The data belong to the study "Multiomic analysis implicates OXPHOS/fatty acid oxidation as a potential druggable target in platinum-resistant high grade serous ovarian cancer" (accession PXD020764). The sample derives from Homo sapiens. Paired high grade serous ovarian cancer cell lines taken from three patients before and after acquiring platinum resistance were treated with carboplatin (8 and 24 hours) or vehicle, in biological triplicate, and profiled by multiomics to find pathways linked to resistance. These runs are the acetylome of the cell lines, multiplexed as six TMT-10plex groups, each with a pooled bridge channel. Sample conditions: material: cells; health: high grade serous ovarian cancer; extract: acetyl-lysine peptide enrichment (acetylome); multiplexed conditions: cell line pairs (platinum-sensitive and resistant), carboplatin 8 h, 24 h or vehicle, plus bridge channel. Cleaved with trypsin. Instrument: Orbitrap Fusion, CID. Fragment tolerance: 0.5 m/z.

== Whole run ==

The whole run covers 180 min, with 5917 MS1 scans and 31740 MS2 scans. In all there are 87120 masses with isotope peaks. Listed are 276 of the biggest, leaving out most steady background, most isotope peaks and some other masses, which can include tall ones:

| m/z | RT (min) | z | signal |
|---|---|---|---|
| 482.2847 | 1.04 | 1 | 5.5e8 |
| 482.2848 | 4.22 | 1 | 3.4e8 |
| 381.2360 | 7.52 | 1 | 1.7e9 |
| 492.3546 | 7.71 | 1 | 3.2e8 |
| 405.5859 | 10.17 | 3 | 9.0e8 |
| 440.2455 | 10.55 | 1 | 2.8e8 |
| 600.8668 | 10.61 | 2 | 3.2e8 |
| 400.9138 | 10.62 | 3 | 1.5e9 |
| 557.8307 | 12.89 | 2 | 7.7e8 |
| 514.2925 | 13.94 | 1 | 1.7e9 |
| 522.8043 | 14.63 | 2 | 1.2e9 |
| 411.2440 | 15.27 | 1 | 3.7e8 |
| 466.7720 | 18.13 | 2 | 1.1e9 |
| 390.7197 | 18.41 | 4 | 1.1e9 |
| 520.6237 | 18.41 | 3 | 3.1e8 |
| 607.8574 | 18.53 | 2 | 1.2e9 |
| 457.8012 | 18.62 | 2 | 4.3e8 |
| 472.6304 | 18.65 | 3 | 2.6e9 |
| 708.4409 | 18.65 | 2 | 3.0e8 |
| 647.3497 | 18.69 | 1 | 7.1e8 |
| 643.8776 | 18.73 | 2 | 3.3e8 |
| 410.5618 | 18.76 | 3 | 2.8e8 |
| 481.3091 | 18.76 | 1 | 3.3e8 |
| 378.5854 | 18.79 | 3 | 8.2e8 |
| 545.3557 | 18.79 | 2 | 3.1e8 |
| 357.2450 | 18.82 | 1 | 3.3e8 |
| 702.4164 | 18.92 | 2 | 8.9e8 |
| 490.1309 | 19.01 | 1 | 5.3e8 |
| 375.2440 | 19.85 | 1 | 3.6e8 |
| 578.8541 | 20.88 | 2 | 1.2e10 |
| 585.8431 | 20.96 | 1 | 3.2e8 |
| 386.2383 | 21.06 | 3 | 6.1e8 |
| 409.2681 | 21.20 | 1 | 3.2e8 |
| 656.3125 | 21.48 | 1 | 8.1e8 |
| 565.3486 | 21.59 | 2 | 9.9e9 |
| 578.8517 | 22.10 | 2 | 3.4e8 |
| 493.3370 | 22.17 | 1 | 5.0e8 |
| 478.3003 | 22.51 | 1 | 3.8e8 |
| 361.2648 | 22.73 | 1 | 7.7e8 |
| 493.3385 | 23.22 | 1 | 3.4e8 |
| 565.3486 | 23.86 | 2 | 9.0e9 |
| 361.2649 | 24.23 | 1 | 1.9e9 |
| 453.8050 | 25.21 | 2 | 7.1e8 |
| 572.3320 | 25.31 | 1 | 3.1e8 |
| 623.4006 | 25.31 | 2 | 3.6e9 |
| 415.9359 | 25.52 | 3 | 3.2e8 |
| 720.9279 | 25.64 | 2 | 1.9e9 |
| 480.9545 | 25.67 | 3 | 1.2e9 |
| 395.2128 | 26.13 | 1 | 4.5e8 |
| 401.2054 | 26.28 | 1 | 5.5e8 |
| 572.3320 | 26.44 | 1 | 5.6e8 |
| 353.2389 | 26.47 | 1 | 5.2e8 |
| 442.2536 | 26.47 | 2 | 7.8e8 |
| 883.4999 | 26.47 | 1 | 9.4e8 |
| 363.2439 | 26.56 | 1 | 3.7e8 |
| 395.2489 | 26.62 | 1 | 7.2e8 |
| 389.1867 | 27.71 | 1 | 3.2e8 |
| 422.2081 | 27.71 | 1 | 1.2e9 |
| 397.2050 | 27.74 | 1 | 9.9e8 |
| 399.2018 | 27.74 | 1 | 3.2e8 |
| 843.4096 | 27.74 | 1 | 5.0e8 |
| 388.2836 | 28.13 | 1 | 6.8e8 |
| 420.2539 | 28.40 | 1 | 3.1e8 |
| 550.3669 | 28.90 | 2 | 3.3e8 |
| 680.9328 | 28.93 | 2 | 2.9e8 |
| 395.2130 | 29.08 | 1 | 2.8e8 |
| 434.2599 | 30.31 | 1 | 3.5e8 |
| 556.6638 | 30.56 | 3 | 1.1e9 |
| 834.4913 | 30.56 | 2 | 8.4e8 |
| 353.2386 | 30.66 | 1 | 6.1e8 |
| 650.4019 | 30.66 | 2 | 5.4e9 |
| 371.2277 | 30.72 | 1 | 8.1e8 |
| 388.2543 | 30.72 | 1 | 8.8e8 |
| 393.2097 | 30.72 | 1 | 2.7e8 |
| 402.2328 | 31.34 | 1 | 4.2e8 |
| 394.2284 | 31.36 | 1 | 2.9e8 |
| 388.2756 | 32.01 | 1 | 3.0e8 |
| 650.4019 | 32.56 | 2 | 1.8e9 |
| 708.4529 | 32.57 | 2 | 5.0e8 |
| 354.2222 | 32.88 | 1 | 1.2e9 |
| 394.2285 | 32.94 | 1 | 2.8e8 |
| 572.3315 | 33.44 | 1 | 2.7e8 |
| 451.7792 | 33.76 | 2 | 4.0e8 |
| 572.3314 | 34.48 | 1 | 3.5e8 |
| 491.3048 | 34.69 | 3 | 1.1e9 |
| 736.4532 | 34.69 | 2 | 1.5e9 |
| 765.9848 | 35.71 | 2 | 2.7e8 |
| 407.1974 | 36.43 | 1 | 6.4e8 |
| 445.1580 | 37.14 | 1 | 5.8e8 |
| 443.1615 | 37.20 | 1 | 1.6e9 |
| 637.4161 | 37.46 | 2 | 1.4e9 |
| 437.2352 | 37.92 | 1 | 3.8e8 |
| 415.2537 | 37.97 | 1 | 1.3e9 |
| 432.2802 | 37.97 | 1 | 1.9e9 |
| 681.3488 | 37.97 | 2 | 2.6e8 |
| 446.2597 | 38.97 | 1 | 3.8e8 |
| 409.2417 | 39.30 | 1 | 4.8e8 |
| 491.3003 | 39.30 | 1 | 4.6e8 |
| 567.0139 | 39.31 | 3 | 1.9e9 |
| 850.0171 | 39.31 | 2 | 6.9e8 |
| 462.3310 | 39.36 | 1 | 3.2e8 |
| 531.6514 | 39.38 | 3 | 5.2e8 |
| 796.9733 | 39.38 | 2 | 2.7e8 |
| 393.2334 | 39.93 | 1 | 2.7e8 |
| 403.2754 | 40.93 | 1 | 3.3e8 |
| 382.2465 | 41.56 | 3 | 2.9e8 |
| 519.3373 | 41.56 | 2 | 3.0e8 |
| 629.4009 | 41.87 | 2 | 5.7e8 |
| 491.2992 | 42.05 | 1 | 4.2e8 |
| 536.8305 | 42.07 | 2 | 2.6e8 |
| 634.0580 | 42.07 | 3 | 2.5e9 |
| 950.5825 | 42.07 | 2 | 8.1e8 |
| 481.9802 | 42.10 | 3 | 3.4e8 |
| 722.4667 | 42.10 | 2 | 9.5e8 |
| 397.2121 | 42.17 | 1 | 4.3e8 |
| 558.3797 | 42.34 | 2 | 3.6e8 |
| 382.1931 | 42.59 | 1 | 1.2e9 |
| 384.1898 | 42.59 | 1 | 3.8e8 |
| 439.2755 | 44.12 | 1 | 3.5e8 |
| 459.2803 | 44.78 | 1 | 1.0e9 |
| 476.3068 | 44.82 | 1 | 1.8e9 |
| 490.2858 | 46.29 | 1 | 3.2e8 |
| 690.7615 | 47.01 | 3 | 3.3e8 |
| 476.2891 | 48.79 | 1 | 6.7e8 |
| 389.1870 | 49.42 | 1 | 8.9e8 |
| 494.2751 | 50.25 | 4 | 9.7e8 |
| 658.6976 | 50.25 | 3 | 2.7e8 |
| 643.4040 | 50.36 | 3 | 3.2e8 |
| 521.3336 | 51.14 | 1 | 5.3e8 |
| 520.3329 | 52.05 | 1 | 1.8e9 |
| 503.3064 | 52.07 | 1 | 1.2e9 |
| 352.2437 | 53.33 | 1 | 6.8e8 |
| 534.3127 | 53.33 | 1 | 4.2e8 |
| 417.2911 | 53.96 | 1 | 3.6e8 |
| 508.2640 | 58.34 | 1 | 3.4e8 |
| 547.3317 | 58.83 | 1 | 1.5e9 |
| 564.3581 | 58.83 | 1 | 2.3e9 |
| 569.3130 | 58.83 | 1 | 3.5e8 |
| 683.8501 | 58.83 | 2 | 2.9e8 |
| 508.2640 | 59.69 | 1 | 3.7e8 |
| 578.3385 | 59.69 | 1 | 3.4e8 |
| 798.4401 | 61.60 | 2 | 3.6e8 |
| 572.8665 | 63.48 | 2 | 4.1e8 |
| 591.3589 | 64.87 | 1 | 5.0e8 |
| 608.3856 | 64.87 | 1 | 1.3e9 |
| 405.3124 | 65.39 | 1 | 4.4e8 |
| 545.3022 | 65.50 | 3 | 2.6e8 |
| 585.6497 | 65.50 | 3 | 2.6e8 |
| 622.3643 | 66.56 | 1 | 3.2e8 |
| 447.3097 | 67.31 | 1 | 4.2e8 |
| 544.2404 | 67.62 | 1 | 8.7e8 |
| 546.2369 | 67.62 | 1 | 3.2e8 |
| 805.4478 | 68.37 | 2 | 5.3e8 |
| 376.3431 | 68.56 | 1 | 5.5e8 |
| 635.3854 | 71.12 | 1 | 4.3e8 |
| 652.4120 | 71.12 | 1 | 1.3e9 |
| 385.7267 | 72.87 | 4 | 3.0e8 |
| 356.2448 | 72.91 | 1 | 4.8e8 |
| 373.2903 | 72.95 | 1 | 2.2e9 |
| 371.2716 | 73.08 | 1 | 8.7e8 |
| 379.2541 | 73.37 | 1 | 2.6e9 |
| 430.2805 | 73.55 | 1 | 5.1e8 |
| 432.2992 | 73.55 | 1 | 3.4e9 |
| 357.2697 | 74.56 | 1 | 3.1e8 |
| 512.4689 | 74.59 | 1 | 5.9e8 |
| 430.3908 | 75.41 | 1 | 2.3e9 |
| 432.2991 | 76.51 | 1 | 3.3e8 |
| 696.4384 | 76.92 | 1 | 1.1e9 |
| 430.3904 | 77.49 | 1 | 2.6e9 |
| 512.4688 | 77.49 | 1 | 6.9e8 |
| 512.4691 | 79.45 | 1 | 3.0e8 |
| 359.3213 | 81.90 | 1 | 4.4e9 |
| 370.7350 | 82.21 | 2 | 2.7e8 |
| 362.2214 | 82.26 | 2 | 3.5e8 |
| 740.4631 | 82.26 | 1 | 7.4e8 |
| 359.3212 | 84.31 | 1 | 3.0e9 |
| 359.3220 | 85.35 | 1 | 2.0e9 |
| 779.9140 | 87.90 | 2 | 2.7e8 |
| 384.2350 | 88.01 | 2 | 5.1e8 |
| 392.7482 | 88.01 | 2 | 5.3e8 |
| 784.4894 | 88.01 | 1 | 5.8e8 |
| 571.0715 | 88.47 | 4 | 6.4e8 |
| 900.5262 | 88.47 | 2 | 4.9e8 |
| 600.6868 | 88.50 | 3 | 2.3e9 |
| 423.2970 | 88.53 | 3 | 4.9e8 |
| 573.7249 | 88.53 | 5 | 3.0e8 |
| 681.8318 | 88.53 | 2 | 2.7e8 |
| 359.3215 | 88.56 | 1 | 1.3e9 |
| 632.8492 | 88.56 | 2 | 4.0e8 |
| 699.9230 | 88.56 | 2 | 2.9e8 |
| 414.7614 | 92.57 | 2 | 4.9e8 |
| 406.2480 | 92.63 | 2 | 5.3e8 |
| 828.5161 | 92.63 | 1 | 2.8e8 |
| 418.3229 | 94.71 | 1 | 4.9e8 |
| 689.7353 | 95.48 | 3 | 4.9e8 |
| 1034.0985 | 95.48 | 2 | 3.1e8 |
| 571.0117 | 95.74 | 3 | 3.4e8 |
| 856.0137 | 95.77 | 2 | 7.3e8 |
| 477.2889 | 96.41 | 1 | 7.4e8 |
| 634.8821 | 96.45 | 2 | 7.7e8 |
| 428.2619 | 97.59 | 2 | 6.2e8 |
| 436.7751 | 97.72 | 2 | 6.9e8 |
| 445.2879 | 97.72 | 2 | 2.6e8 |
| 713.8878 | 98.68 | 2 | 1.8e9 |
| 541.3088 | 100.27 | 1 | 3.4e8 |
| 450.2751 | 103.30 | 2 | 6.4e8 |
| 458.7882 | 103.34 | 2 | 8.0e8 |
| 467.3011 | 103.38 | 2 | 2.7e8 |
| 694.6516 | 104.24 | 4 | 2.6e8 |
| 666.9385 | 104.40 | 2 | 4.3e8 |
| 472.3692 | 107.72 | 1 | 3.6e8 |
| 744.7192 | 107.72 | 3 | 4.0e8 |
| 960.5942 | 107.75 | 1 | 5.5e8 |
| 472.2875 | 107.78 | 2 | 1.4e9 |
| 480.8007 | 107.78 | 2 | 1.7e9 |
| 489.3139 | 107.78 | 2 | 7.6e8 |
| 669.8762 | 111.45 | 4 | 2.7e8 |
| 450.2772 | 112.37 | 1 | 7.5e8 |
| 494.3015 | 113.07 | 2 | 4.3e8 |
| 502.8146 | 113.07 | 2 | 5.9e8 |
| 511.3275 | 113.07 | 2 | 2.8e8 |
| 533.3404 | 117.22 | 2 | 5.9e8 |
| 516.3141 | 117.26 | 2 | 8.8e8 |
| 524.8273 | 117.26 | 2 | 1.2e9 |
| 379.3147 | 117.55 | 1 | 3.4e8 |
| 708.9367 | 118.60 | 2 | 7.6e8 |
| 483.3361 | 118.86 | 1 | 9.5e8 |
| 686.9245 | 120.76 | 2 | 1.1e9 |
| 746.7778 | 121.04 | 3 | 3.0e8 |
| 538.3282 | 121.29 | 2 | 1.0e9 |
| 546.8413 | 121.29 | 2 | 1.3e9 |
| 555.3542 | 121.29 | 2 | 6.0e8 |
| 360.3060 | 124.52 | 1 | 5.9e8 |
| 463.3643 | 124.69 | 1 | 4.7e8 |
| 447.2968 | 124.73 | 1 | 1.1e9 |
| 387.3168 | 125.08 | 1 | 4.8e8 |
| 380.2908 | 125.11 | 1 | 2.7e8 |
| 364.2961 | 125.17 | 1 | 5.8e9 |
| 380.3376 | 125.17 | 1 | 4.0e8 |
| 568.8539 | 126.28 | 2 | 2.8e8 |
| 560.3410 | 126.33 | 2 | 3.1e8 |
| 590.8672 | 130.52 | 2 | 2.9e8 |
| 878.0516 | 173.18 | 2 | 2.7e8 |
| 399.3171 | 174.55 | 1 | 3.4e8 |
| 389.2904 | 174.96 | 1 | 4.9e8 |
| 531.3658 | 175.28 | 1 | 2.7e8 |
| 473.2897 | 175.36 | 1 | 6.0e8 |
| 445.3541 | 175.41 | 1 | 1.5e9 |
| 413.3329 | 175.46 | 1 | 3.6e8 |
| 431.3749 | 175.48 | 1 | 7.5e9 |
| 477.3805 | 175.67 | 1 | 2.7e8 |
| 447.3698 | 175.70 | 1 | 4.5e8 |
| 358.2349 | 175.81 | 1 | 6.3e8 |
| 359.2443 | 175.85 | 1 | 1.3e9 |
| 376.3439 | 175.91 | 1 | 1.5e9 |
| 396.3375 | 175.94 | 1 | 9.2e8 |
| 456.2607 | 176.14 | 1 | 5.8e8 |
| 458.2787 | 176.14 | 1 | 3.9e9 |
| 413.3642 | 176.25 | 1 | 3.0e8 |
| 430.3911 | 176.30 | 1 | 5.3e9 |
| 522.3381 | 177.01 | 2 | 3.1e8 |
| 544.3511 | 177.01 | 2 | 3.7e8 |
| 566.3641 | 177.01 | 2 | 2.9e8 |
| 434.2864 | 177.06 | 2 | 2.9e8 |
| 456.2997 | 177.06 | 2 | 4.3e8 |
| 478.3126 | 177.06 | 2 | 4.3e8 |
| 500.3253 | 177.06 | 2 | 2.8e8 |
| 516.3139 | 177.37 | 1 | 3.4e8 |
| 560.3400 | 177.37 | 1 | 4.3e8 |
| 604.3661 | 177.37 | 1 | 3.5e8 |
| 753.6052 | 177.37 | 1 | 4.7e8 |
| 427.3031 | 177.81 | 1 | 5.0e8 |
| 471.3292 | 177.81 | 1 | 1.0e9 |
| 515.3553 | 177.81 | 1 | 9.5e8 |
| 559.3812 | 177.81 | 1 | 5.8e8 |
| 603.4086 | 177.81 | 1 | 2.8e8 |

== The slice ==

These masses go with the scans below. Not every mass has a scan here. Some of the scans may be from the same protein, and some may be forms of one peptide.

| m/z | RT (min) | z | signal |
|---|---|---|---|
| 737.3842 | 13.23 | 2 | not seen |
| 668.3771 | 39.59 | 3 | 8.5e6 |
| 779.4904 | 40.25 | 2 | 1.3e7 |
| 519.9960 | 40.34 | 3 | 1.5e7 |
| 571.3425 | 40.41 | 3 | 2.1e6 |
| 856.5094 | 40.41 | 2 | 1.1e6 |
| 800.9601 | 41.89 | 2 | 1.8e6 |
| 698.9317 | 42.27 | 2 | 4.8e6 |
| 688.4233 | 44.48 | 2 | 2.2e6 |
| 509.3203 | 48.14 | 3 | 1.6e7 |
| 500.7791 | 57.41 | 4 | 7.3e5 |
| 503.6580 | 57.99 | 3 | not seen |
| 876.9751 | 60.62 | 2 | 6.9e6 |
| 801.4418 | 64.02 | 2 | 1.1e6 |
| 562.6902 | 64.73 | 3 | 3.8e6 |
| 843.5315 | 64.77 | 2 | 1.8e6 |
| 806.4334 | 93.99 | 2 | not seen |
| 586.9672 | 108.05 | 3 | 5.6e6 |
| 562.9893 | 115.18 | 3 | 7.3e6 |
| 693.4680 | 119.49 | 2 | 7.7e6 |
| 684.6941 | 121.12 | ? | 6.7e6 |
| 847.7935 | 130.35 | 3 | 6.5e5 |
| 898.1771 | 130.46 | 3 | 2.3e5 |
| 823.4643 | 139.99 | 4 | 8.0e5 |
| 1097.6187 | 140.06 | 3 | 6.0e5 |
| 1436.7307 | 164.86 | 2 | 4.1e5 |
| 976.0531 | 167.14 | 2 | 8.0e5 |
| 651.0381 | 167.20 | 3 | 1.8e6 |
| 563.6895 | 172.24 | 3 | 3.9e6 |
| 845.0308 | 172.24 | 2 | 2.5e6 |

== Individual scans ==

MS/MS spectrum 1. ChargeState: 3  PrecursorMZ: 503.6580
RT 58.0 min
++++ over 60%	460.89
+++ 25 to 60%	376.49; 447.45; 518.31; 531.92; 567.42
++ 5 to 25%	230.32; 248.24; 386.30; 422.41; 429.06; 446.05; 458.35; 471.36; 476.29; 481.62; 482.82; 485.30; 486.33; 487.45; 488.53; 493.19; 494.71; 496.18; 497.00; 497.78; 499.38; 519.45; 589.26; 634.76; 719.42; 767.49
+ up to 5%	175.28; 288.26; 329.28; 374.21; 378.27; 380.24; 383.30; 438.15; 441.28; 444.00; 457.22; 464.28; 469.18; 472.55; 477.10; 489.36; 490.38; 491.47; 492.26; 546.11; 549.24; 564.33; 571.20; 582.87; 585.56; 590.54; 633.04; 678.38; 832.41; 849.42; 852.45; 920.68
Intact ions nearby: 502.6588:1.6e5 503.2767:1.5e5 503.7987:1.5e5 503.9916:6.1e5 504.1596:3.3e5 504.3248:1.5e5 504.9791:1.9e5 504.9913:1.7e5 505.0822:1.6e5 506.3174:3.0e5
First choice: [TMT6plex]-VGLPPGK[Acetyl]AAAK[TMT6plex]
Chance of being right: 0.99
Source protein: Nucleolar and coiled-body phosphoprotein 1 (NOLC1, Q14978)
Assignments: [(329.28, "b1"), (376.49, "y1"), (380.24, "y5++"), (386.30, "b2"), (447.45, "y2"), (460.89, "b7++"), (471.36, "a3"), (487.45, "b8-H2O++"), (496.18, "b8++"), (499.38, "b3"), (518.31, "y3"), (519.45, "y3 M+1"), (531.92, "b9++"), (567.42, "b10++"), (589.26, "y4"), (920.68, "b7")]

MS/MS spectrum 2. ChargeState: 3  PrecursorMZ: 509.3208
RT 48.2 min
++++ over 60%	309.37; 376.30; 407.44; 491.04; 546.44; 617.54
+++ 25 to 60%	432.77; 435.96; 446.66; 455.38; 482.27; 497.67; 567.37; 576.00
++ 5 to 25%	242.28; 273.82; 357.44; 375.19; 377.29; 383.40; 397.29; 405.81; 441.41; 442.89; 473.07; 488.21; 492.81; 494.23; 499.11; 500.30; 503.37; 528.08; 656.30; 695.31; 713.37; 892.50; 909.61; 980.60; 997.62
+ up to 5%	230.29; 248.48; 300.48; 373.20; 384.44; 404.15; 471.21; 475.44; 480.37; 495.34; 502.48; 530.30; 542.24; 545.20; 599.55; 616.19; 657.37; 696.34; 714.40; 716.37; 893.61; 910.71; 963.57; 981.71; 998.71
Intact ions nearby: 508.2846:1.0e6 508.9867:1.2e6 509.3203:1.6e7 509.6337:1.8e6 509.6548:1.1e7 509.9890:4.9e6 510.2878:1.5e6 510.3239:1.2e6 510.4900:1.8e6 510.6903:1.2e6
First choice: [TMT6plex]-LQANGPVAK[Acetyl]K[TMT6plex]
Chance of being right: 0.99
Source protein: Nucleolar and coiled-body phosphoprotein 1 (NOLC1, Q14978)
Assignments: [(273.82, "y2++"), (309.37, "y3++"), (357.44, "b5++"), (376.30, "y1"), (377.29, "y1 M+1"), (405.81, "b6++"), (407.44, "y5++"), (435.96, "y6++"), (455.38, "b7++"), (471.21, "b2"), (491.04, "b8++"), (492.81, "y7++"), (503.37, "p-H2O+++"), (542.24, "b3"), (546.44, "y2"), (576.00, "b9++"), (617.54, "y3"), (656.30, "b4"), (657.37, "b4 M+1"), (713.37, "b5"), (714.40, "b5 M+1"), (716.37, "y4"), (892.50, "b7-NH3"), (893.61, "b7-NH3 M+1"), (909.61, "b7"), (910.71, "b7 M+1"), (980.60, "b8"), (981.71, "b8 M+1")]

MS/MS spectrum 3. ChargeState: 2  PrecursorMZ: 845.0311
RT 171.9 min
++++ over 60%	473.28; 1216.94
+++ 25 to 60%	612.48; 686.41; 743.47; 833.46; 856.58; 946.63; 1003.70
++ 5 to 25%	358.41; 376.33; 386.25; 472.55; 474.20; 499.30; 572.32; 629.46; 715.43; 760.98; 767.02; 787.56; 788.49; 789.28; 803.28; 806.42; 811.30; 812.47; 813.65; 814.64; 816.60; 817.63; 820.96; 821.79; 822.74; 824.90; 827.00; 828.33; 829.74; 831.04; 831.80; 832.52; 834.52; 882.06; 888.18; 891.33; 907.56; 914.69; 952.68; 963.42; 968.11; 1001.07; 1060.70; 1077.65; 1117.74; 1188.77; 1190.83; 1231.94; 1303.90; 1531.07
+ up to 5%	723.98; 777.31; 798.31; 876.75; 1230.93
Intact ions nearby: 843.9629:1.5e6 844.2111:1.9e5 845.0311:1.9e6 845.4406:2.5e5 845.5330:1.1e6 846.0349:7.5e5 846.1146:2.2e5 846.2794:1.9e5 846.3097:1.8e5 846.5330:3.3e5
First choice: [TMT6plex]-GVLLMLFGGVPK[TMT6plex]
Chance of being right: 0.99
Source protein: DNA replication licensing factor MCM6 (MCM6, Q14566)
Assignments: [(376.33, "y1"), (386.25, "b2"), (473.28, "y2"), (474.20, "y2 M+1"), (499.30, "b3"), (572.32, "y3"), (612.48, "b4"), (629.46, "y4"), (686.41, "y5"), (715.43, "a5"), (743.47, "b5"), (816.60, "y6-NH3"), (833.46, "y6"), (834.52, "y6 M+1"), (856.58, "b6"), (946.63, "y7"), (1003.70, "b7"), (1060.70, "b8"), (1077.65, "y8"), (1117.74, "b9"), (1188.77, "a10"), (1190.83, "y9"), (1216.94, "b10"), (1303.90, "y10")]

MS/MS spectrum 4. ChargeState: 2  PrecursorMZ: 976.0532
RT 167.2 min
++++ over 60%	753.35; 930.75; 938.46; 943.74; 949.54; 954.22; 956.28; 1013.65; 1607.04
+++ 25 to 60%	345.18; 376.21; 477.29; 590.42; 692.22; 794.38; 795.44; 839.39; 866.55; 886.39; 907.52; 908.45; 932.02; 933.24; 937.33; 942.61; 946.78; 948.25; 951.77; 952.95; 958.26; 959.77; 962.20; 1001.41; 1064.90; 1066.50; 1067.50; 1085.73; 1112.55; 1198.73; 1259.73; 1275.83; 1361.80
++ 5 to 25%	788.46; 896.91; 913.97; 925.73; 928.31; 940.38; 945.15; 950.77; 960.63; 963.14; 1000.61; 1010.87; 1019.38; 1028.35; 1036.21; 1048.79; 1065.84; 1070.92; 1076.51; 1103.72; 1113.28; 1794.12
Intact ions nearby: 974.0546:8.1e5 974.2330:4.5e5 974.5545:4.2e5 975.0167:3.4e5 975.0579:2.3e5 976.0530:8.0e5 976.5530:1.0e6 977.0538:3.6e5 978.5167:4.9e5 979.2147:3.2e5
First choice: [TMT6plex]-DPSYFVFLYLTK[TMT6plex]
Chance of being right: 0.99
Source protein: Prolyl endopeptidase-like (PREPL, Q4J6C6)
Assignments: [(345.18, "b1"), (376.21, "y1"), (477.29, "y2"), (590.42, "y3"), (692.22, "b4"), (753.35, "y4"), (839.39, "b5"), (866.55, "y5"), (938.46, "b6"), (1013.65, "y6"), (1112.55, "y7"), (1198.73, "b8"), (1259.73, "y8"), (1361.80, "b9"), (1607.04, "y11")]

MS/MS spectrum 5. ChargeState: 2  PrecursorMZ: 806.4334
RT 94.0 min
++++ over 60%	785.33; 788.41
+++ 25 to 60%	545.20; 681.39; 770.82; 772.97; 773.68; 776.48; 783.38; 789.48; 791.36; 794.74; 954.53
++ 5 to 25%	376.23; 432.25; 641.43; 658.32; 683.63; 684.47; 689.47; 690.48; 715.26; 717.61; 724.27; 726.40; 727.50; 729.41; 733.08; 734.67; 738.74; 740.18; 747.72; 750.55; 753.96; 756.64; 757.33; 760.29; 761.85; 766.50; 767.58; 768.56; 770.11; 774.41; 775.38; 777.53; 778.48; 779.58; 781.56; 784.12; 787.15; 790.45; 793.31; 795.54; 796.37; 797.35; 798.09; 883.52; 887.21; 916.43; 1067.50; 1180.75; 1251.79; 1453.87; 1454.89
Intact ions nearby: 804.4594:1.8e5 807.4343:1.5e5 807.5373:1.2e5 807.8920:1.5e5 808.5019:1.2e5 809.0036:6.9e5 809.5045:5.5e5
First choice: [TMT6plex]-MALLASNSC[Carbamidomethyl]FIR
Chance of being right: 0.70
Source protein: Protein FRG1 (FRG1, Q14331), if the peptide is right
Assignments: [(432.25, "b2"), (545.20, "b3"), (658.32, "b4"), (729.41, "b5"), (796.37, "y6"), (797.35, "p-H2O++"), (883.52, "y7"), (954.53, "y8"), (1067.50, "y9"), (1180.75, "y10"), (1251.79, "y11")]

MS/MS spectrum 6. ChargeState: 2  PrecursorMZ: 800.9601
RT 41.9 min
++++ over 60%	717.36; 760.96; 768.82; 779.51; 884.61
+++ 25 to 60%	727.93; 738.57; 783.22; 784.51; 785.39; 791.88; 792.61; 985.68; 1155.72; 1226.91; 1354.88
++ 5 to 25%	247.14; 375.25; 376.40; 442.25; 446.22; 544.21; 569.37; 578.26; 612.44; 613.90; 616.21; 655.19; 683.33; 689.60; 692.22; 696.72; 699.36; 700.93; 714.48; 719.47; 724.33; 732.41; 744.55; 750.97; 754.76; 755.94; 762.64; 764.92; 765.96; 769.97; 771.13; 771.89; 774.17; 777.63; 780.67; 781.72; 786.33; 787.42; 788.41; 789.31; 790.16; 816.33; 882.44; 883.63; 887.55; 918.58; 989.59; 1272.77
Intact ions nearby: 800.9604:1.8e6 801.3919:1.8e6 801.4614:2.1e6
First choice: unknown

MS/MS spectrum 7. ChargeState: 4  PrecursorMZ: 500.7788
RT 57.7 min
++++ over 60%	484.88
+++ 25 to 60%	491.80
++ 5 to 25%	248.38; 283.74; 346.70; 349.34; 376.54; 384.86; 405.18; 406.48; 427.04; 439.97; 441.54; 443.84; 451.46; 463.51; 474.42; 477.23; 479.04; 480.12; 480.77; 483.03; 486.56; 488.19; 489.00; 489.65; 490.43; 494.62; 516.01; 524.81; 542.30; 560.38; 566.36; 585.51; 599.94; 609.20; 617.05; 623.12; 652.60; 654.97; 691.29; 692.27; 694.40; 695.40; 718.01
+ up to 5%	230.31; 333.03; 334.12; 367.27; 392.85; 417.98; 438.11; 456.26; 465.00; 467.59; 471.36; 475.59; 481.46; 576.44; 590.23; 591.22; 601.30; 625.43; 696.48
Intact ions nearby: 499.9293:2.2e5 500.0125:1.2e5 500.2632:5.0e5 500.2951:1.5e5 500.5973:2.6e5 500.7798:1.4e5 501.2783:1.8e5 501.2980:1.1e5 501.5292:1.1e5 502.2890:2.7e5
First choice: [TMT6plex]-HQAMAIAYFHPQK[TMT6plex]
Chance of being right: 0.98
Source protein: tRNA (uracil-5-)-methyltransferase homolog A (TRMT2A, Q8IZ69)
Assignments: [(248.38, "b2++"), (283.74, "b3++"), (349.34, "b4++"), (367.27, "b1"), (384.86, "b5++"), (441.54, "b6++"), (477.23, "b2-H2O or b7++"), (479.04, "y10+++"), (524.81, "y6++"), (560.38, "y7++"), (566.36, "b3"), (601.30, "y3"), (617.05, "y8++"), (652.60, "y9++"), (718.01, "y10++")]

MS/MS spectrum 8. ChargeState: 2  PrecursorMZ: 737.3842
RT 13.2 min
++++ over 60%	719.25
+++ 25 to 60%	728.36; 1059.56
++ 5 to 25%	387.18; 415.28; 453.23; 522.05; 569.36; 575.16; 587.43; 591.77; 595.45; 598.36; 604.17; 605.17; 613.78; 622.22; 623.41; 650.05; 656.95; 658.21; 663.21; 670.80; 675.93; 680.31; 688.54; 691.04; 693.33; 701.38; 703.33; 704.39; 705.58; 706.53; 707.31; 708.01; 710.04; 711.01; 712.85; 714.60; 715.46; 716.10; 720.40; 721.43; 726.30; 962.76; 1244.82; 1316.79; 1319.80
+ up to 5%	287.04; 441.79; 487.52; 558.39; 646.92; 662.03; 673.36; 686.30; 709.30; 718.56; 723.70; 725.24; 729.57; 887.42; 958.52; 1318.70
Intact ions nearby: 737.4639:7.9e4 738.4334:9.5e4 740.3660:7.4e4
First choice: [TMT6plex]-GQPSSSNAGNK[Acetyl]R
Chance of being right: 0.99
Source protein: Rac GTPase-activating protein 1 (RACGAP1, Q9H0H5)
Assignments: [(287.04, "b1"), (387.18, "a2"), (415.28, "b2"), (569.36, "y5-H2O"), (587.43, "y5"), (686.30, "b5"), (701.38, "y6"), (728.36, "p-H2O++"), (887.42, "b7"), (958.52, "b8"), (1059.56, "y10")]

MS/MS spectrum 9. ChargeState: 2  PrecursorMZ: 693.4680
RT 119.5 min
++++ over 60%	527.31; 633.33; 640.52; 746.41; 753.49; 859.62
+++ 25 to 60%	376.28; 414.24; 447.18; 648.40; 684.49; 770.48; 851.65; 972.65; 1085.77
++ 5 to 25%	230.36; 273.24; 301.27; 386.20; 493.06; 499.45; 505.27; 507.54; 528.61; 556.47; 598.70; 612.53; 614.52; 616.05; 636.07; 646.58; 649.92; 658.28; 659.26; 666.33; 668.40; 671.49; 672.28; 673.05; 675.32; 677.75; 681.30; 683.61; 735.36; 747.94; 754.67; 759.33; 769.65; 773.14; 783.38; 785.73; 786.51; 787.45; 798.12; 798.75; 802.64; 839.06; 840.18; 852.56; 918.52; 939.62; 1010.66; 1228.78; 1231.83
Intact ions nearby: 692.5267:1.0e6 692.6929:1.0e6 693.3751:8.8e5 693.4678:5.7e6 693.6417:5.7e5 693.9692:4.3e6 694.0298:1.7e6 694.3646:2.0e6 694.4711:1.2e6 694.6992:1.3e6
First choice: [TMT6plex]-ALIIIWAK[TMT6plex]
Chance of being right: 0.99
Source protein: Gem-associated protein 4 (GEMIN4, P57678)
Assignments: [(273.24, "a1"), (301.27, "b1"), (376.28, "y1"), (386.20, "a2"), (414.24, "b2"), (447.18, "y2"), (499.45, "a3"), (527.31, "b3"), (633.33, "y3"), (640.52, "b4"), (684.49, "p-H2O++"), (746.41, "y4"), (753.49, "b5"), (754.67, "b5 M+1"), (859.62, "y5"), (939.62, "b6"), (972.65, "y6"), (1010.66, "b7"), (1085.77, "y7")]

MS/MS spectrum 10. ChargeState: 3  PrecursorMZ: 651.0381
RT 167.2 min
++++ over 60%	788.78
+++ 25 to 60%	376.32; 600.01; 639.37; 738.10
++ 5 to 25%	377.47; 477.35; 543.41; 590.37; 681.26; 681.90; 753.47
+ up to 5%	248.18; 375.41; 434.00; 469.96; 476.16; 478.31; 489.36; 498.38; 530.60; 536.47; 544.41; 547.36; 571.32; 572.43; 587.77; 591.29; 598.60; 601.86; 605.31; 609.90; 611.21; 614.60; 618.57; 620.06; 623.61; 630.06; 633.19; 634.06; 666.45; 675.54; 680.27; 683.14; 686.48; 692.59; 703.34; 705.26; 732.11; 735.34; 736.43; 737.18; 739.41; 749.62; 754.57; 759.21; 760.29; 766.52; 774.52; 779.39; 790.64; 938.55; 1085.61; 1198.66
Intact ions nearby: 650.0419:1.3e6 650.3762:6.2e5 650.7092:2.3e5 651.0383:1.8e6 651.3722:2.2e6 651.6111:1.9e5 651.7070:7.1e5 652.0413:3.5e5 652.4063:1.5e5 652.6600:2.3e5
Same neutral mass as scan 4, in a different charge state and at about the same time. Recurring here: that scan's b6, y1, y2, y3 and y4.
First choice: [TMT6plex]-DPSYFVFLYLTK[TMT6plex]
Chance of being right: 0.99
Source protein: Prolyl endopeptidase-like (PREPL, Q4J6C6)
Assignments: [(376.32, "y1"), (377.47, "y1 M+1"), (469.96, "b6++"), (477.35, "y2"), (478.31, "y2 M+1"), (543.41, "b7++"), (572.43, "y3-H2O"), (590.37, "y3"), (591.29, "y3 M+1"), (600.01, "b8++"), (681.26, "b9++"), (738.10, "b10++"), (753.47, "y4"), (754.57, "y4 M+1"), (788.78, "b11++"), (938.55, "b6")]

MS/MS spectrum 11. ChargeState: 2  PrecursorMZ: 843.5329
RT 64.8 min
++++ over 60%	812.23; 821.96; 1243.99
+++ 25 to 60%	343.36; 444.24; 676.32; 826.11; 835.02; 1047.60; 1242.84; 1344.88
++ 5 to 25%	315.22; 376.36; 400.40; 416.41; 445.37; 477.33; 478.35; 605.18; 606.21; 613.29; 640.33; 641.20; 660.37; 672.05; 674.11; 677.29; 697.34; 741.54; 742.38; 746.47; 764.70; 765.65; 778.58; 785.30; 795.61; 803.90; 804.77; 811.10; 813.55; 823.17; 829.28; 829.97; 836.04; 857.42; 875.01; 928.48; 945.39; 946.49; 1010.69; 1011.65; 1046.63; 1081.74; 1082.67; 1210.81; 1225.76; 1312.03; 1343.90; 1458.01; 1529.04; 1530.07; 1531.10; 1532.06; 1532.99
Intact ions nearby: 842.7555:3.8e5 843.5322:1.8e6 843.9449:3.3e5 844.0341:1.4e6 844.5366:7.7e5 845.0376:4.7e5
First choice: [TMT6plex]-ITPVTVK[Acetyl]AQTK[TMT6plex]
Chance of being right: 0.99
Source protein: Nucleolar and coiled-body phosphoprotein 1 (NOLC1, Q14978)
Assignments: [(315.22, "a1"), (343.36, "b1"), (376.36, "y1"), (416.41, "a2"), (444.24, "b2"), (445.37, "b2 M+1"), (477.33, "y2"), (478.35, "y2 M+1"), (640.33, "b4"), (676.32, "y4"), (677.29, "y4 M+1"), (741.54, "b5"), (742.38, "b5 M+1"), (835.02, "p-H2O++"), (928.48, "y6-NH3"), (1010.69, "b7"), (1046.63, "y7"), (1081.74, "b8"), (1225.76, "y9-NH3"), (1242.84, "y9"), (1343.90, "y10")]

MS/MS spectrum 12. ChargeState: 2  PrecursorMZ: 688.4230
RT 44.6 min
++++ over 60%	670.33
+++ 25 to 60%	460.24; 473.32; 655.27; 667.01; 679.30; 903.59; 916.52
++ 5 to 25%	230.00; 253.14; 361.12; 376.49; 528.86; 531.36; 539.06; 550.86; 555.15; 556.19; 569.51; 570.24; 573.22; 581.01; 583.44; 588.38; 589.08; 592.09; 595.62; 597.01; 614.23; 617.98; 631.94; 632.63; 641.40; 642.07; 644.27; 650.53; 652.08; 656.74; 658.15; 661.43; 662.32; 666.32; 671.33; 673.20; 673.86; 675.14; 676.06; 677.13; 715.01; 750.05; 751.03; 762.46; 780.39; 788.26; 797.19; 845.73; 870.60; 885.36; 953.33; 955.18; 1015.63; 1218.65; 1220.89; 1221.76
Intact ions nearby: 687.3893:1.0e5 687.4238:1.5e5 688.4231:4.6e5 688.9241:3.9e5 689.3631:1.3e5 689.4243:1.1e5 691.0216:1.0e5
First choice: [TMT6plex]-MVATTK[Acetyl]PK[TMT6plex]
Chance of being right: 0.99
Source protein: Nucleolar and coiled-body phosphoprotein 1 (NOLC1, Q14978)
Assignments: [(361.12, "b1"), (376.49, "y1"), (460.24, "b2"), (473.32, "y2"), (531.36, "b3"), (614.23, "b4-H2O"), (679.30, "p-H2O++"), (845.73, "y5"), (885.36, "b6-H2O"), (903.59, "b6"), (916.52, "y6"), (1015.63, "y7")]

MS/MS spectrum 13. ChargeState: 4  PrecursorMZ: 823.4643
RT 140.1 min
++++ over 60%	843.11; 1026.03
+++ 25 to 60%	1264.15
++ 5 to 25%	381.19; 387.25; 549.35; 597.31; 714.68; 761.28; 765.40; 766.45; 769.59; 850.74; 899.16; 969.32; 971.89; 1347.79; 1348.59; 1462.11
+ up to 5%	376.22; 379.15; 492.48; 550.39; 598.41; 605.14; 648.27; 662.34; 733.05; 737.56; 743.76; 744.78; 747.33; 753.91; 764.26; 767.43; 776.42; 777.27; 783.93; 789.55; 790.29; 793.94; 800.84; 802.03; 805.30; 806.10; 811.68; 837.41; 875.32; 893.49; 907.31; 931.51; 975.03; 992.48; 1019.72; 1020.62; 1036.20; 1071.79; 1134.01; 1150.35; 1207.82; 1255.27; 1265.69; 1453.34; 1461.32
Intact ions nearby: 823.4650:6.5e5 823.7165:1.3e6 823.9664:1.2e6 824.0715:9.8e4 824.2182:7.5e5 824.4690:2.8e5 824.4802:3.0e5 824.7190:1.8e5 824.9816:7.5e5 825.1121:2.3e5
First choice: [TMT6plex]-K[TMT6plex]PADIPQGSLAYLEQASANIPAPLK[Acetyl]PT
Chance of being right: 0.99
Source protein: Mediator of RNA polymerase II transcription subunit 28 (MED28, Q9H204)
Assignments: [(387.25, "y3"), (492.48, "b5++"), (597.31, "y5"), (598.41, "y5 M+1"), (737.56, "b3-H2O"), (747.33, "y7-H2O"), (765.40, "y7"), (766.45, "y7 M+1"), (907.31, "b13++"), (1026.03, "b25+++"), (1150.35, "b18++"), (1264.15, "b20++"), (1265.69, "b8"), (1347.79, "b22++")]

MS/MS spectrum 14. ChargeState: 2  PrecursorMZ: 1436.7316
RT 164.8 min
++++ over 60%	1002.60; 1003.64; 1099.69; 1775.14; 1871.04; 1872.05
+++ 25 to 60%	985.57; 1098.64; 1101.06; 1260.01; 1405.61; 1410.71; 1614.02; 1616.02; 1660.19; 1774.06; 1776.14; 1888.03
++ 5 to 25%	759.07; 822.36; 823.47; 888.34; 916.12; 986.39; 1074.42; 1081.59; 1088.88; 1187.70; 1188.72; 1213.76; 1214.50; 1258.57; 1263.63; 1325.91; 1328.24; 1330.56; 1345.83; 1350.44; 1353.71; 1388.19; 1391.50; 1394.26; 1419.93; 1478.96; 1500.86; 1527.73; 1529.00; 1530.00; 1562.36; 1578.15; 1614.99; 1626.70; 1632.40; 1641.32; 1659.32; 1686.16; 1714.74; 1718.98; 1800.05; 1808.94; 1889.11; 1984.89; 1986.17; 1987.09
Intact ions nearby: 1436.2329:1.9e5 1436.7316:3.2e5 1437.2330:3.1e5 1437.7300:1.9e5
First choice: [TMT6plex]-ATGATQQDANASSLLDIYSFWLNR as its M+1 isotope
Chance of being right: 0.75
Also possible: [TMT6plex]-ATGATQQDANASSLLDIYSFWLN[Deamidated]R, probability 0.10
Source protein: a variant or close relative of Nucleolar and coiled-body phosphoprotein 1 (NOLC1, Q14978)
Assignments (best match): [(822.36, "y6"), (985.57, "y7"), (986.39, "y7 M+1"), (1002.60, "b8"), (1081.59, "y8-NH3"), (1098.64, "y8"), (1187.70, "b10"), (1188.72, "b10 M+1"), (1213.76, "y9"), (1258.57, "b11"), (1345.83, "b12"), (1614.02, "y13"), (1614.99, "y13 M+1"), (1774.06, "b16")]

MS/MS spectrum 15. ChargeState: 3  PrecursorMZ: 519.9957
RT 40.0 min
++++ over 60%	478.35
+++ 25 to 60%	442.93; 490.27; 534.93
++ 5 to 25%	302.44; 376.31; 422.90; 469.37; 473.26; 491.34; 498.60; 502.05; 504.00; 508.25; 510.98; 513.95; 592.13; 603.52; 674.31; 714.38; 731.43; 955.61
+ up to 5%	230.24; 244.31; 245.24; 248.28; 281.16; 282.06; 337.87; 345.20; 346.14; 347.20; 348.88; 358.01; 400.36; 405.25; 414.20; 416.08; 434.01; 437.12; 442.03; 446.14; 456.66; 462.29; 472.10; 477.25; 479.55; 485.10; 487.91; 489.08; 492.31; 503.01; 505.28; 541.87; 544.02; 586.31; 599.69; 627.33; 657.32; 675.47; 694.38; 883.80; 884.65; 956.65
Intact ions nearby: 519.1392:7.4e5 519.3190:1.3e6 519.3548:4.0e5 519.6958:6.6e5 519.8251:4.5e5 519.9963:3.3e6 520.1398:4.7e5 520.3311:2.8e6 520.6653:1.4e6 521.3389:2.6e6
First choice: [TMT6plex]-QTAIAK[Acetyl]AGAVK[TMT6plex]
Chance of being right: 0.95
Source protein: DNA annealing helicase and endonuclease ZRANB3 (ZRANB3, Q5FWF4)
Assignments: [(337.87, "y5++"), (376.31, "y1"), (422.90, "y6++"), (442.93, "b6++"), (478.35, "b7++"), (513.95, "p-H2O+++"), (603.52, "y4"), (714.38, "b5"), (884.65, "b6"), (955.61, "b7"), (956.65, "b7 M+1")]

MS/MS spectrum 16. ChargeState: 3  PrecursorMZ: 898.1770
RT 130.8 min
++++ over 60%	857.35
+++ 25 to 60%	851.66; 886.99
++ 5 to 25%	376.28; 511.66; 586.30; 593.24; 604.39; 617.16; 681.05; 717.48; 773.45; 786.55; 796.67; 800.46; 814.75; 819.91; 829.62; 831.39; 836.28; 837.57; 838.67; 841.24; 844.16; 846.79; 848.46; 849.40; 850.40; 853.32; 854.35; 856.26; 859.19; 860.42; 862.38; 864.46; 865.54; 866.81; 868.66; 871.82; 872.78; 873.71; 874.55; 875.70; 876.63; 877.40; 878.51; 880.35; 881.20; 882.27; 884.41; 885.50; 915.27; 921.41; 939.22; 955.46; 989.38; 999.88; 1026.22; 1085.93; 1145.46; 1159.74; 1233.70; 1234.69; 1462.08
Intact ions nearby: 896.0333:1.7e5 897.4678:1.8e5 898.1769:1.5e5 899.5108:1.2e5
First choice: no reliable match

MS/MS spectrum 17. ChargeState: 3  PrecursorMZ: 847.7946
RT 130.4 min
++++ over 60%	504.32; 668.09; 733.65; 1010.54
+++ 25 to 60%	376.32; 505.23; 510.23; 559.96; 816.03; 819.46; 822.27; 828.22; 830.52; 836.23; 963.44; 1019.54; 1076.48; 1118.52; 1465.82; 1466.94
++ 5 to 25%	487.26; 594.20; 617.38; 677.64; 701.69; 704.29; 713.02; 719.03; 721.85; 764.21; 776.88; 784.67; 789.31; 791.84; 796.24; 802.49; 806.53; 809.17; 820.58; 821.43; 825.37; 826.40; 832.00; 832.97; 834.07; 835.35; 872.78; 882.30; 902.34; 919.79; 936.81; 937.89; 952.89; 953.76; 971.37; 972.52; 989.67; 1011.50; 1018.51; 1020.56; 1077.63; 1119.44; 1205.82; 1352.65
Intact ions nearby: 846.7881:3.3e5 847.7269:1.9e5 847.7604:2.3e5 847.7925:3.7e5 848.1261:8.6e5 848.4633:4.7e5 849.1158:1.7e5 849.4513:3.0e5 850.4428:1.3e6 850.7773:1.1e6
First choice: [TMT6plex]-DADVQNFVSFISK[Acetyl]DSIQK[TMT6plex]
Chance of being right: 0.99
Source protein: Enoyl-CoA delta isomerase 1, mitochondrial (ECI1, P42126)
Assignments: [(376.32, "y1"), (487.26, "y2-NH3"), (504.32, "y2"), (505.23, "y2 M+1"), (510.23, "b7++"), (559.96, "b8++"), (617.38, "y3"), (704.29, "y4"), (733.65, "b11++"), (776.88, "b12++"), (819.46, "y5"), (820.58, "y5 M+1"), (835.35, "y12++"), (919.79, "b14++"), (963.44, "b15++"), (972.52, "y6-NH3"), (989.67, "y6"), (1010.54, "b16-H2O++"), (1019.54, "b16++ or b7"), (1076.48, "y7"), (1077.63, "y7 M+1"), (1118.52, "b8"), (1119.44, "b8 M+1"), (1352.65, "b10"), (1465.82, "b11"), (1466.94, "b11 M+1")]

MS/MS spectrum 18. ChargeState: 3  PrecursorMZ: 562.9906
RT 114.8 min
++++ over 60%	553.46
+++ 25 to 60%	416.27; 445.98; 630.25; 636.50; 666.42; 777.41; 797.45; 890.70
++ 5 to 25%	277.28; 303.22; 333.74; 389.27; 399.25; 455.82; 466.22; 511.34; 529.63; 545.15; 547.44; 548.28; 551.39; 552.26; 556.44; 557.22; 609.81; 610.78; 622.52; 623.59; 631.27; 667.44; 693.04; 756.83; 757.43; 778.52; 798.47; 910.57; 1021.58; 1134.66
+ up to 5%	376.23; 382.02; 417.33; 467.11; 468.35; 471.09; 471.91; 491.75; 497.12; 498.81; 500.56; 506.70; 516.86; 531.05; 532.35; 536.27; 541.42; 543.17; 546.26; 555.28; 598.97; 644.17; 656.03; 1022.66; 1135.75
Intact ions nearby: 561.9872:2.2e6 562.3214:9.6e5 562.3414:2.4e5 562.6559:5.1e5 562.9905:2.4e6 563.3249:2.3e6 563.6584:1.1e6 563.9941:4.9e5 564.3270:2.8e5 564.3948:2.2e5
First choice: [TMT6plex]-DTLAFLMIHLQR
Chance of being right: 0.99
Source protein: Rac GTPase-activating protein 1 (RACGAP1, Q9H0H5)
Assignments: [(277.28, "y4++"), (303.22, "y2"), (333.74, "y5++"), (399.25, "y6++ or y3-NH3"), (416.27, "y3"), (417.33, "y3 M+1"), (445.98, "b6++"), (455.82, "y7++"), (511.34, "b7++"), (529.63, "y8++"), (536.27, "y4-NH3"), (541.42, "b3-H2O"), (553.46, "y4"), (557.22, "p-H2O+++"), (630.25, "b4"), (631.27, "b4 M+1"), (636.50, "b9++"), (666.42, "y5"), (667.44, "y5 M+1"), (693.04, "b10++"), (756.83, "b11++"), (777.41, "b5"), (778.52, "b5 M+1"), (797.45, "y6"), (798.47, "y6 M+1"), (890.70, "b6"), (910.57, "y7"), (1021.58, "b7"), (1022.66, "b7 M+1"), (1134.66, "b8"), (1135.75, "b8 M+1")]

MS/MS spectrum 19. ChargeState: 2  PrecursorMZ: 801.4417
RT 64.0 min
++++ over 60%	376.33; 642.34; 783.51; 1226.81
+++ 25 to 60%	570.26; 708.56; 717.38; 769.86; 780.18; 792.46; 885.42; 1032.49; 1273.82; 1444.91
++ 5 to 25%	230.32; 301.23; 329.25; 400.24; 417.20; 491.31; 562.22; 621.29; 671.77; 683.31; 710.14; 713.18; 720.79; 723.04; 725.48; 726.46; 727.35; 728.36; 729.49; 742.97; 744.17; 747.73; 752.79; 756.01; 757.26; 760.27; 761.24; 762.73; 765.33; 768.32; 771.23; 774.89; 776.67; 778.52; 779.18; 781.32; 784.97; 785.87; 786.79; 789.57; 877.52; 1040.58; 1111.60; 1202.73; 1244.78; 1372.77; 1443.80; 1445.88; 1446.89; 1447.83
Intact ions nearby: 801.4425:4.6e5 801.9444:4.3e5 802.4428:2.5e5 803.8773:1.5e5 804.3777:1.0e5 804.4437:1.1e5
First choice: [TMT6plex]-VAK[Acetyl]FC[Carbamidomethyl]YADK[TMT6plex]
Chance of being right: 0.99
Source protein: Delta-1-pyrroline-5-carboxylate dehydrogenase, mitochondrial (ALDH4A1, P30038)
Assignments: [(301.23, "a1"), (329.25, "b1"), (376.33, "y1"), (400.24, "b2"), (491.31, "y2"), (570.26, "b3"), (717.38, "b4"), (725.48, "y4"), (726.46, "y4 M+1"), (792.46, "p-H2O++"), (877.52, "b5"), (885.42, "y5"), (1032.49, "y6"), (1040.58, "b6"), (1111.60, "b7"), (1202.73, "y7"), (1226.81, "b8"), (1273.82, "y8")]

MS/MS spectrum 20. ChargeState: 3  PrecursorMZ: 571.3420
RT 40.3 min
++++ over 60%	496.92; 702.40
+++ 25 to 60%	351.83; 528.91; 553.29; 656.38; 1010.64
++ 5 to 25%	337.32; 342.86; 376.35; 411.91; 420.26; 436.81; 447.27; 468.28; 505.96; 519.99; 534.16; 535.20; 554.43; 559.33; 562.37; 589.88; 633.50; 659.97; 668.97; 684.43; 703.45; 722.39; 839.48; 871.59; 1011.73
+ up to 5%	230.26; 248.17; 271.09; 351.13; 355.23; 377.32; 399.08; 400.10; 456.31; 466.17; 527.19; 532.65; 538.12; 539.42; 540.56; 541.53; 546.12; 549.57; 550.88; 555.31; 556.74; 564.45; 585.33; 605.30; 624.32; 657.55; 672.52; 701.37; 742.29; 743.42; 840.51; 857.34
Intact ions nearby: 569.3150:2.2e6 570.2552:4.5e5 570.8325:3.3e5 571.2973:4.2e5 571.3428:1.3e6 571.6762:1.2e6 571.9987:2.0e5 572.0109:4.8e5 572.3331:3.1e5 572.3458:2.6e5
First choice: [TMT6plex]-VAGGAAPSK[Acetyl]PASAK[TMT6plex]
Chance of being right: 0.99
Source protein: Nucleolar and coiled-body phosphoprotein 1 (NOLC1, Q14978)
Assignments: [(351.83, "y5++"), (376.35, "y1"), (447.27, "y2"), (496.92, "b9-H2O++"), (505.96, "b9++"), (519.99, "y8-H2O++"), (528.91, "y8++"), (534.16, "y3"), (564.45, "y9++"), (585.33, "b5"), (589.88, "b11++"), (605.30, "y4"), (633.50, "b12++"), (656.38, "b6"), (657.55, "b6 M+1"), (659.97, "b13-H2O++"), (668.97, "b13++"), (684.43, "y5-H2O"), (702.40, "y5"), (703.45, "y5 M+1"), (1010.64, "b9"), (1011.73, "b9 M+1")]

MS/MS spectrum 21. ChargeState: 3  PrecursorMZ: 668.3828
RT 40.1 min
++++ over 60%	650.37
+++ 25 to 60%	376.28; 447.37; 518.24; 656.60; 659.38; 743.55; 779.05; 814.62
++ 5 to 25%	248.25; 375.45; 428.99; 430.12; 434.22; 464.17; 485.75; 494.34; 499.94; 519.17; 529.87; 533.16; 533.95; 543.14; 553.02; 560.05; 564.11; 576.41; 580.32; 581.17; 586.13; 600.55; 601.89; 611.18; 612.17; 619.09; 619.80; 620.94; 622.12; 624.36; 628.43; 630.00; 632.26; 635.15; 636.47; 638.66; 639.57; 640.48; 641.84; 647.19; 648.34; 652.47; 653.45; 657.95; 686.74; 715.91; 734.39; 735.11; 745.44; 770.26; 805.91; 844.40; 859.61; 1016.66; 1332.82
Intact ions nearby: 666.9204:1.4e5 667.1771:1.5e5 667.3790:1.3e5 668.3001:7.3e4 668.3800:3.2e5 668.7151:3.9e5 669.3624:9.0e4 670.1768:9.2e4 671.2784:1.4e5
First choice: [TMT6plex]-ANGTSALTAQNGK[Acetyl]AAK[TMT6plex]
Chance of being right: 0.99
Source protein: Nucleolar and coiled-body phosphoprotein 1 (NOLC1, Q14978)
Assignments: [(376.28, "y1"), (447.37, "y2"), (494.34, "y7++"), (499.94, "b9-H2O++"), (518.24, "y3"), (519.17, "y3 M+1"), (529.87, "y8++"), (580.32, "y9++"), (630.00, "b11++"), (632.26, "a5"), (715.91, "y12++"), (734.39, "b13-H2O++"), (743.55, "b13++"), (745.44, "y5"), (779.05, "b14++"), (805.91, "b15-NH3++ or b15-H2O++"), (814.62, "b15++"), (844.40, "b7"), (859.61, "y6"), (1016.66, "b9")]

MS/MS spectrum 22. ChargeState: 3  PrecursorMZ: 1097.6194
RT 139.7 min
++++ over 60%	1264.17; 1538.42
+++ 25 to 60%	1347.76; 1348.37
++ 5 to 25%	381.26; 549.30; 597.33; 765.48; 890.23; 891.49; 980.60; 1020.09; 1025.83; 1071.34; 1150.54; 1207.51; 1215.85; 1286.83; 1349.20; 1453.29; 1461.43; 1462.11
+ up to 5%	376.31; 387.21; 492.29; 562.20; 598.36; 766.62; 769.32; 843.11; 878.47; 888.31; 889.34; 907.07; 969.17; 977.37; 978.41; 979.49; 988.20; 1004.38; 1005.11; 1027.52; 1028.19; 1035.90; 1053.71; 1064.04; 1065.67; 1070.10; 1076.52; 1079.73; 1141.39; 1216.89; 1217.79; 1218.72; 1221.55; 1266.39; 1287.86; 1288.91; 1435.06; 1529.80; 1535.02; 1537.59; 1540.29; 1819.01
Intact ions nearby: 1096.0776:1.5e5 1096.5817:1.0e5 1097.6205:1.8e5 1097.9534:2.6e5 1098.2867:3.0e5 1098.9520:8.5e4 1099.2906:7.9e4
Same neutral mass as scan 13, at another charge and at about the same time. The peaks in common include that scan's b5++, b13++, b20++, b22++, b25+++, y3, y5 and y7.
First choice: [TMT6plex]-K[TMT6plex]PADIPQGSLAYLEQASANIPAPLK[Acetyl]PT
Chance of being right: 0.90
Source protein: Mediator of RNA polymerase II transcription subunit 28 (MED28, Q9H204)
Assignments: [(387.21, "y3"), (492.29, "b5++"), (597.33, "y5"), (598.36, "y5 M+1"), (765.48, "y7"), (766.62, "y7 M+1"), (878.47, "y8"), (907.07, "b13++"), (1025.83, "b25+++"), (1071.34, "b16++"), (1150.54, "y11"), (1221.55, "y12"), (1264.17, "b20++"), (1347.76, "b22++"), (1453.29, "b24++")]

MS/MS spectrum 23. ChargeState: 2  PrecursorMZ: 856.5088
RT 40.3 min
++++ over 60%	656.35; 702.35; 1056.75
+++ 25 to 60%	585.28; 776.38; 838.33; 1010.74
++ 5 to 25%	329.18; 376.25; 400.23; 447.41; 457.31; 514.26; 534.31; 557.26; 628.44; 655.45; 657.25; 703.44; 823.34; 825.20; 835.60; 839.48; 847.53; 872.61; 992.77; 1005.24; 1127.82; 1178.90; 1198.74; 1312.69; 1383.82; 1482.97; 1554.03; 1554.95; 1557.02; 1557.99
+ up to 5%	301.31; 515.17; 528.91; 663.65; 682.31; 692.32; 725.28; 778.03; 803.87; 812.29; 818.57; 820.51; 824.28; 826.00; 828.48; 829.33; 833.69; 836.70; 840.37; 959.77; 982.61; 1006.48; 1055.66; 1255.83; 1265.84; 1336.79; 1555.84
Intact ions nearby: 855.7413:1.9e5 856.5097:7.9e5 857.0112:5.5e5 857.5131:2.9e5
Same neutral mass as scan 20, in a different charge state and at about the same time. Shared peaks include that scan's b5, b6, b9, y1, y2, y3, y5 and y8++.
First choice: [TMT6plex]-VAGGAAPSK[Acetyl]PASAK[TMT6plex]
Chance of being right: 0.99
Source protein: Nucleolar and coiled-body phosphoprotein 1 (NOLC1, Q14978)
Assignments: [(301.31, "a1"), (329.18, "b1"), (376.25, "y1"), (400.23, "b2"), (447.41, "y2"), (457.31, "b3"), (514.26, "b4"), (515.17, "b4 M+1"), (528.91, "y8++"), (534.31, "y3"), (557.26, "a5"), (585.28, "b5"), (628.44, "y11++ or a6"), (656.35, "b6"), (657.25, "b6 M+1"), (692.32, "y13++"), (702.35, "y5"), (703.44, "y5 M+1"), (847.53, "p-H2O++"), (872.61, "y6"), (982.61, "a9"), (1010.74, "b9"), (1056.75, "y8"), (1127.82, "y9"), (1198.74, "y10"), (1255.83, "y11"), (1312.69, "y12"), (1336.79, "b13"), (1383.82, "y13")]

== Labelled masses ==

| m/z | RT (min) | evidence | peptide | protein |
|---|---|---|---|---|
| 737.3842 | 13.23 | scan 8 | [TMT6plex]-GQPSSSNAGNK[Acetyl]R | RACGAP1 |
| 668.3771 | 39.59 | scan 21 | [TMT6plex]-ANGTSALTAQNGK[Acetyl]AAK[TMT6plex] | NOLC1 |
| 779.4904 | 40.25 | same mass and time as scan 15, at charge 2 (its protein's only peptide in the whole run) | [TMT6plex]-QTAIAK[Acetyl]AGAVK[TMT6plex] | ZRANB3 (rests on one peptide) |
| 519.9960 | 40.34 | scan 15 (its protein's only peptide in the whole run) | [TMT6plex]-QTAIAK[Acetyl]AGAVK[TMT6plex] | ZRANB3 (rests on one peptide) |
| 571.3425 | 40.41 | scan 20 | [TMT6plex]-VAGGAAPSK[Acetyl]PASAK[TMT6plex] | NOLC1 |
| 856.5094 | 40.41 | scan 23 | [TMT6plex]-VAGGAAPSK[Acetyl]PASAK[TMT6plex] | NOLC1 |
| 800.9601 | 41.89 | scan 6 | unknown | - |
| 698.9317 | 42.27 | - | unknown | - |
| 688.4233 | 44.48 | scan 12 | [TMT6plex]-MVATTK[Acetyl]PK[TMT6plex] | NOLC1 |
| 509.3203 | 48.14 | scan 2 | [TMT6plex]-LQANGPVAK[Acetyl]K[TMT6plex] | NOLC1 |
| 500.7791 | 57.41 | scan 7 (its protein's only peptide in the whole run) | [TMT6plex]-HQAMAIAYFHPQK[TMT6plex] | TRMT2A (rests on one peptide) |
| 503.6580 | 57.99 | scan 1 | [TMT6plex]-VGLPPGK[Acetyl]AAAK[TMT6plex] | NOLC1 |
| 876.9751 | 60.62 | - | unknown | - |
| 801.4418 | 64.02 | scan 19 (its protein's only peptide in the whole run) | [TMT6plex]-VAK[Acetyl]FC[Carbamidomethyl]YADK[TMT6plex] | ALDH4A1 (rests on one peptide) |
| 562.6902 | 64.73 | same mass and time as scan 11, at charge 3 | [TMT6plex]-ITPVTVK[Acetyl]AQTK[TMT6plex] | NOLC1 |
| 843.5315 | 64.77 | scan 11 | [TMT6plex]-ITPVTVK[Acetyl]AQTK[TMT6plex] | NOLC1 |
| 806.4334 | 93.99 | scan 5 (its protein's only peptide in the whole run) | [TMT6plex]-MALLASNSC[Carbamidomethyl]FIR (uncertain) | FRG1, if the peptide is right (rests on one peptide) |
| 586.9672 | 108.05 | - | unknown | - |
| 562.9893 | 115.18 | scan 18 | [TMT6plex]-DTLAFLMIHLQR | RACGAP1 |
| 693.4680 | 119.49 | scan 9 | [TMT6plex]-ALIIIWAK[TMT6plex] | GEMIN4 |
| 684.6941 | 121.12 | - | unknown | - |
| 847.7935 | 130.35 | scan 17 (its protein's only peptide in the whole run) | [TMT6plex]-DADVQNFVSFISK[Acetyl]DSIQK[TMT6plex] | ECI1 (rests on one peptide) |
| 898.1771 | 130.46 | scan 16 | unknown | - |
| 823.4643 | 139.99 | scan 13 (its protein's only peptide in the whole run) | [TMT6plex]-K[TMT6plex]PADIPQGSLAYLEQASANIPAPLK[Acetyl]PT | MED28 (rests on one peptide) |
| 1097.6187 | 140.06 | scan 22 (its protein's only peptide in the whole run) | [TMT6plex]-K[TMT6plex]PADIPQGSLAYLEQASANIPAPLK[Acetyl]PT | MED28 (rests on one peptide) |
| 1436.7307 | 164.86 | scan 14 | [TMT6plex]-ATGATQQDANASSLLDIYSFWLNR as its M+1 isotope (uncertain) | a variant or close relative of NOLC1 |
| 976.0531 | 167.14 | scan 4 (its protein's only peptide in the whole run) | [TMT6plex]-DPSYFVFLYLTK[TMT6plex] | PREPL (rests on one peptide) |
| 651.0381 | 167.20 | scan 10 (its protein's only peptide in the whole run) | [TMT6plex]-DPSYFVFLYLTK[TMT6plex] | PREPL (rests on one peptide) |
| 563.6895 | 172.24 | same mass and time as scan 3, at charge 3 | [TMT6plex]-GVLLMLFGGVPK[TMT6plex] | MCM6 |
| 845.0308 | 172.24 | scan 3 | [TMT6plex]-GVLLMLFGGVPK[TMT6plex] | MCM6 |

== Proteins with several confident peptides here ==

- Scans 1, 2, 11, 12, 14, 20, 21 and 23: 7 peptides of Nucleolar and coiled-body phosphoprotein 1 (NOLC1, Q14978) or of its close relatives.
- Scans 8 and 18: 2 peptides of Rac GTPase-activating protein 1 (RACGAP1, Q9H0H5). These scans cover residues 131-142 and 471-482 of its 632 residues.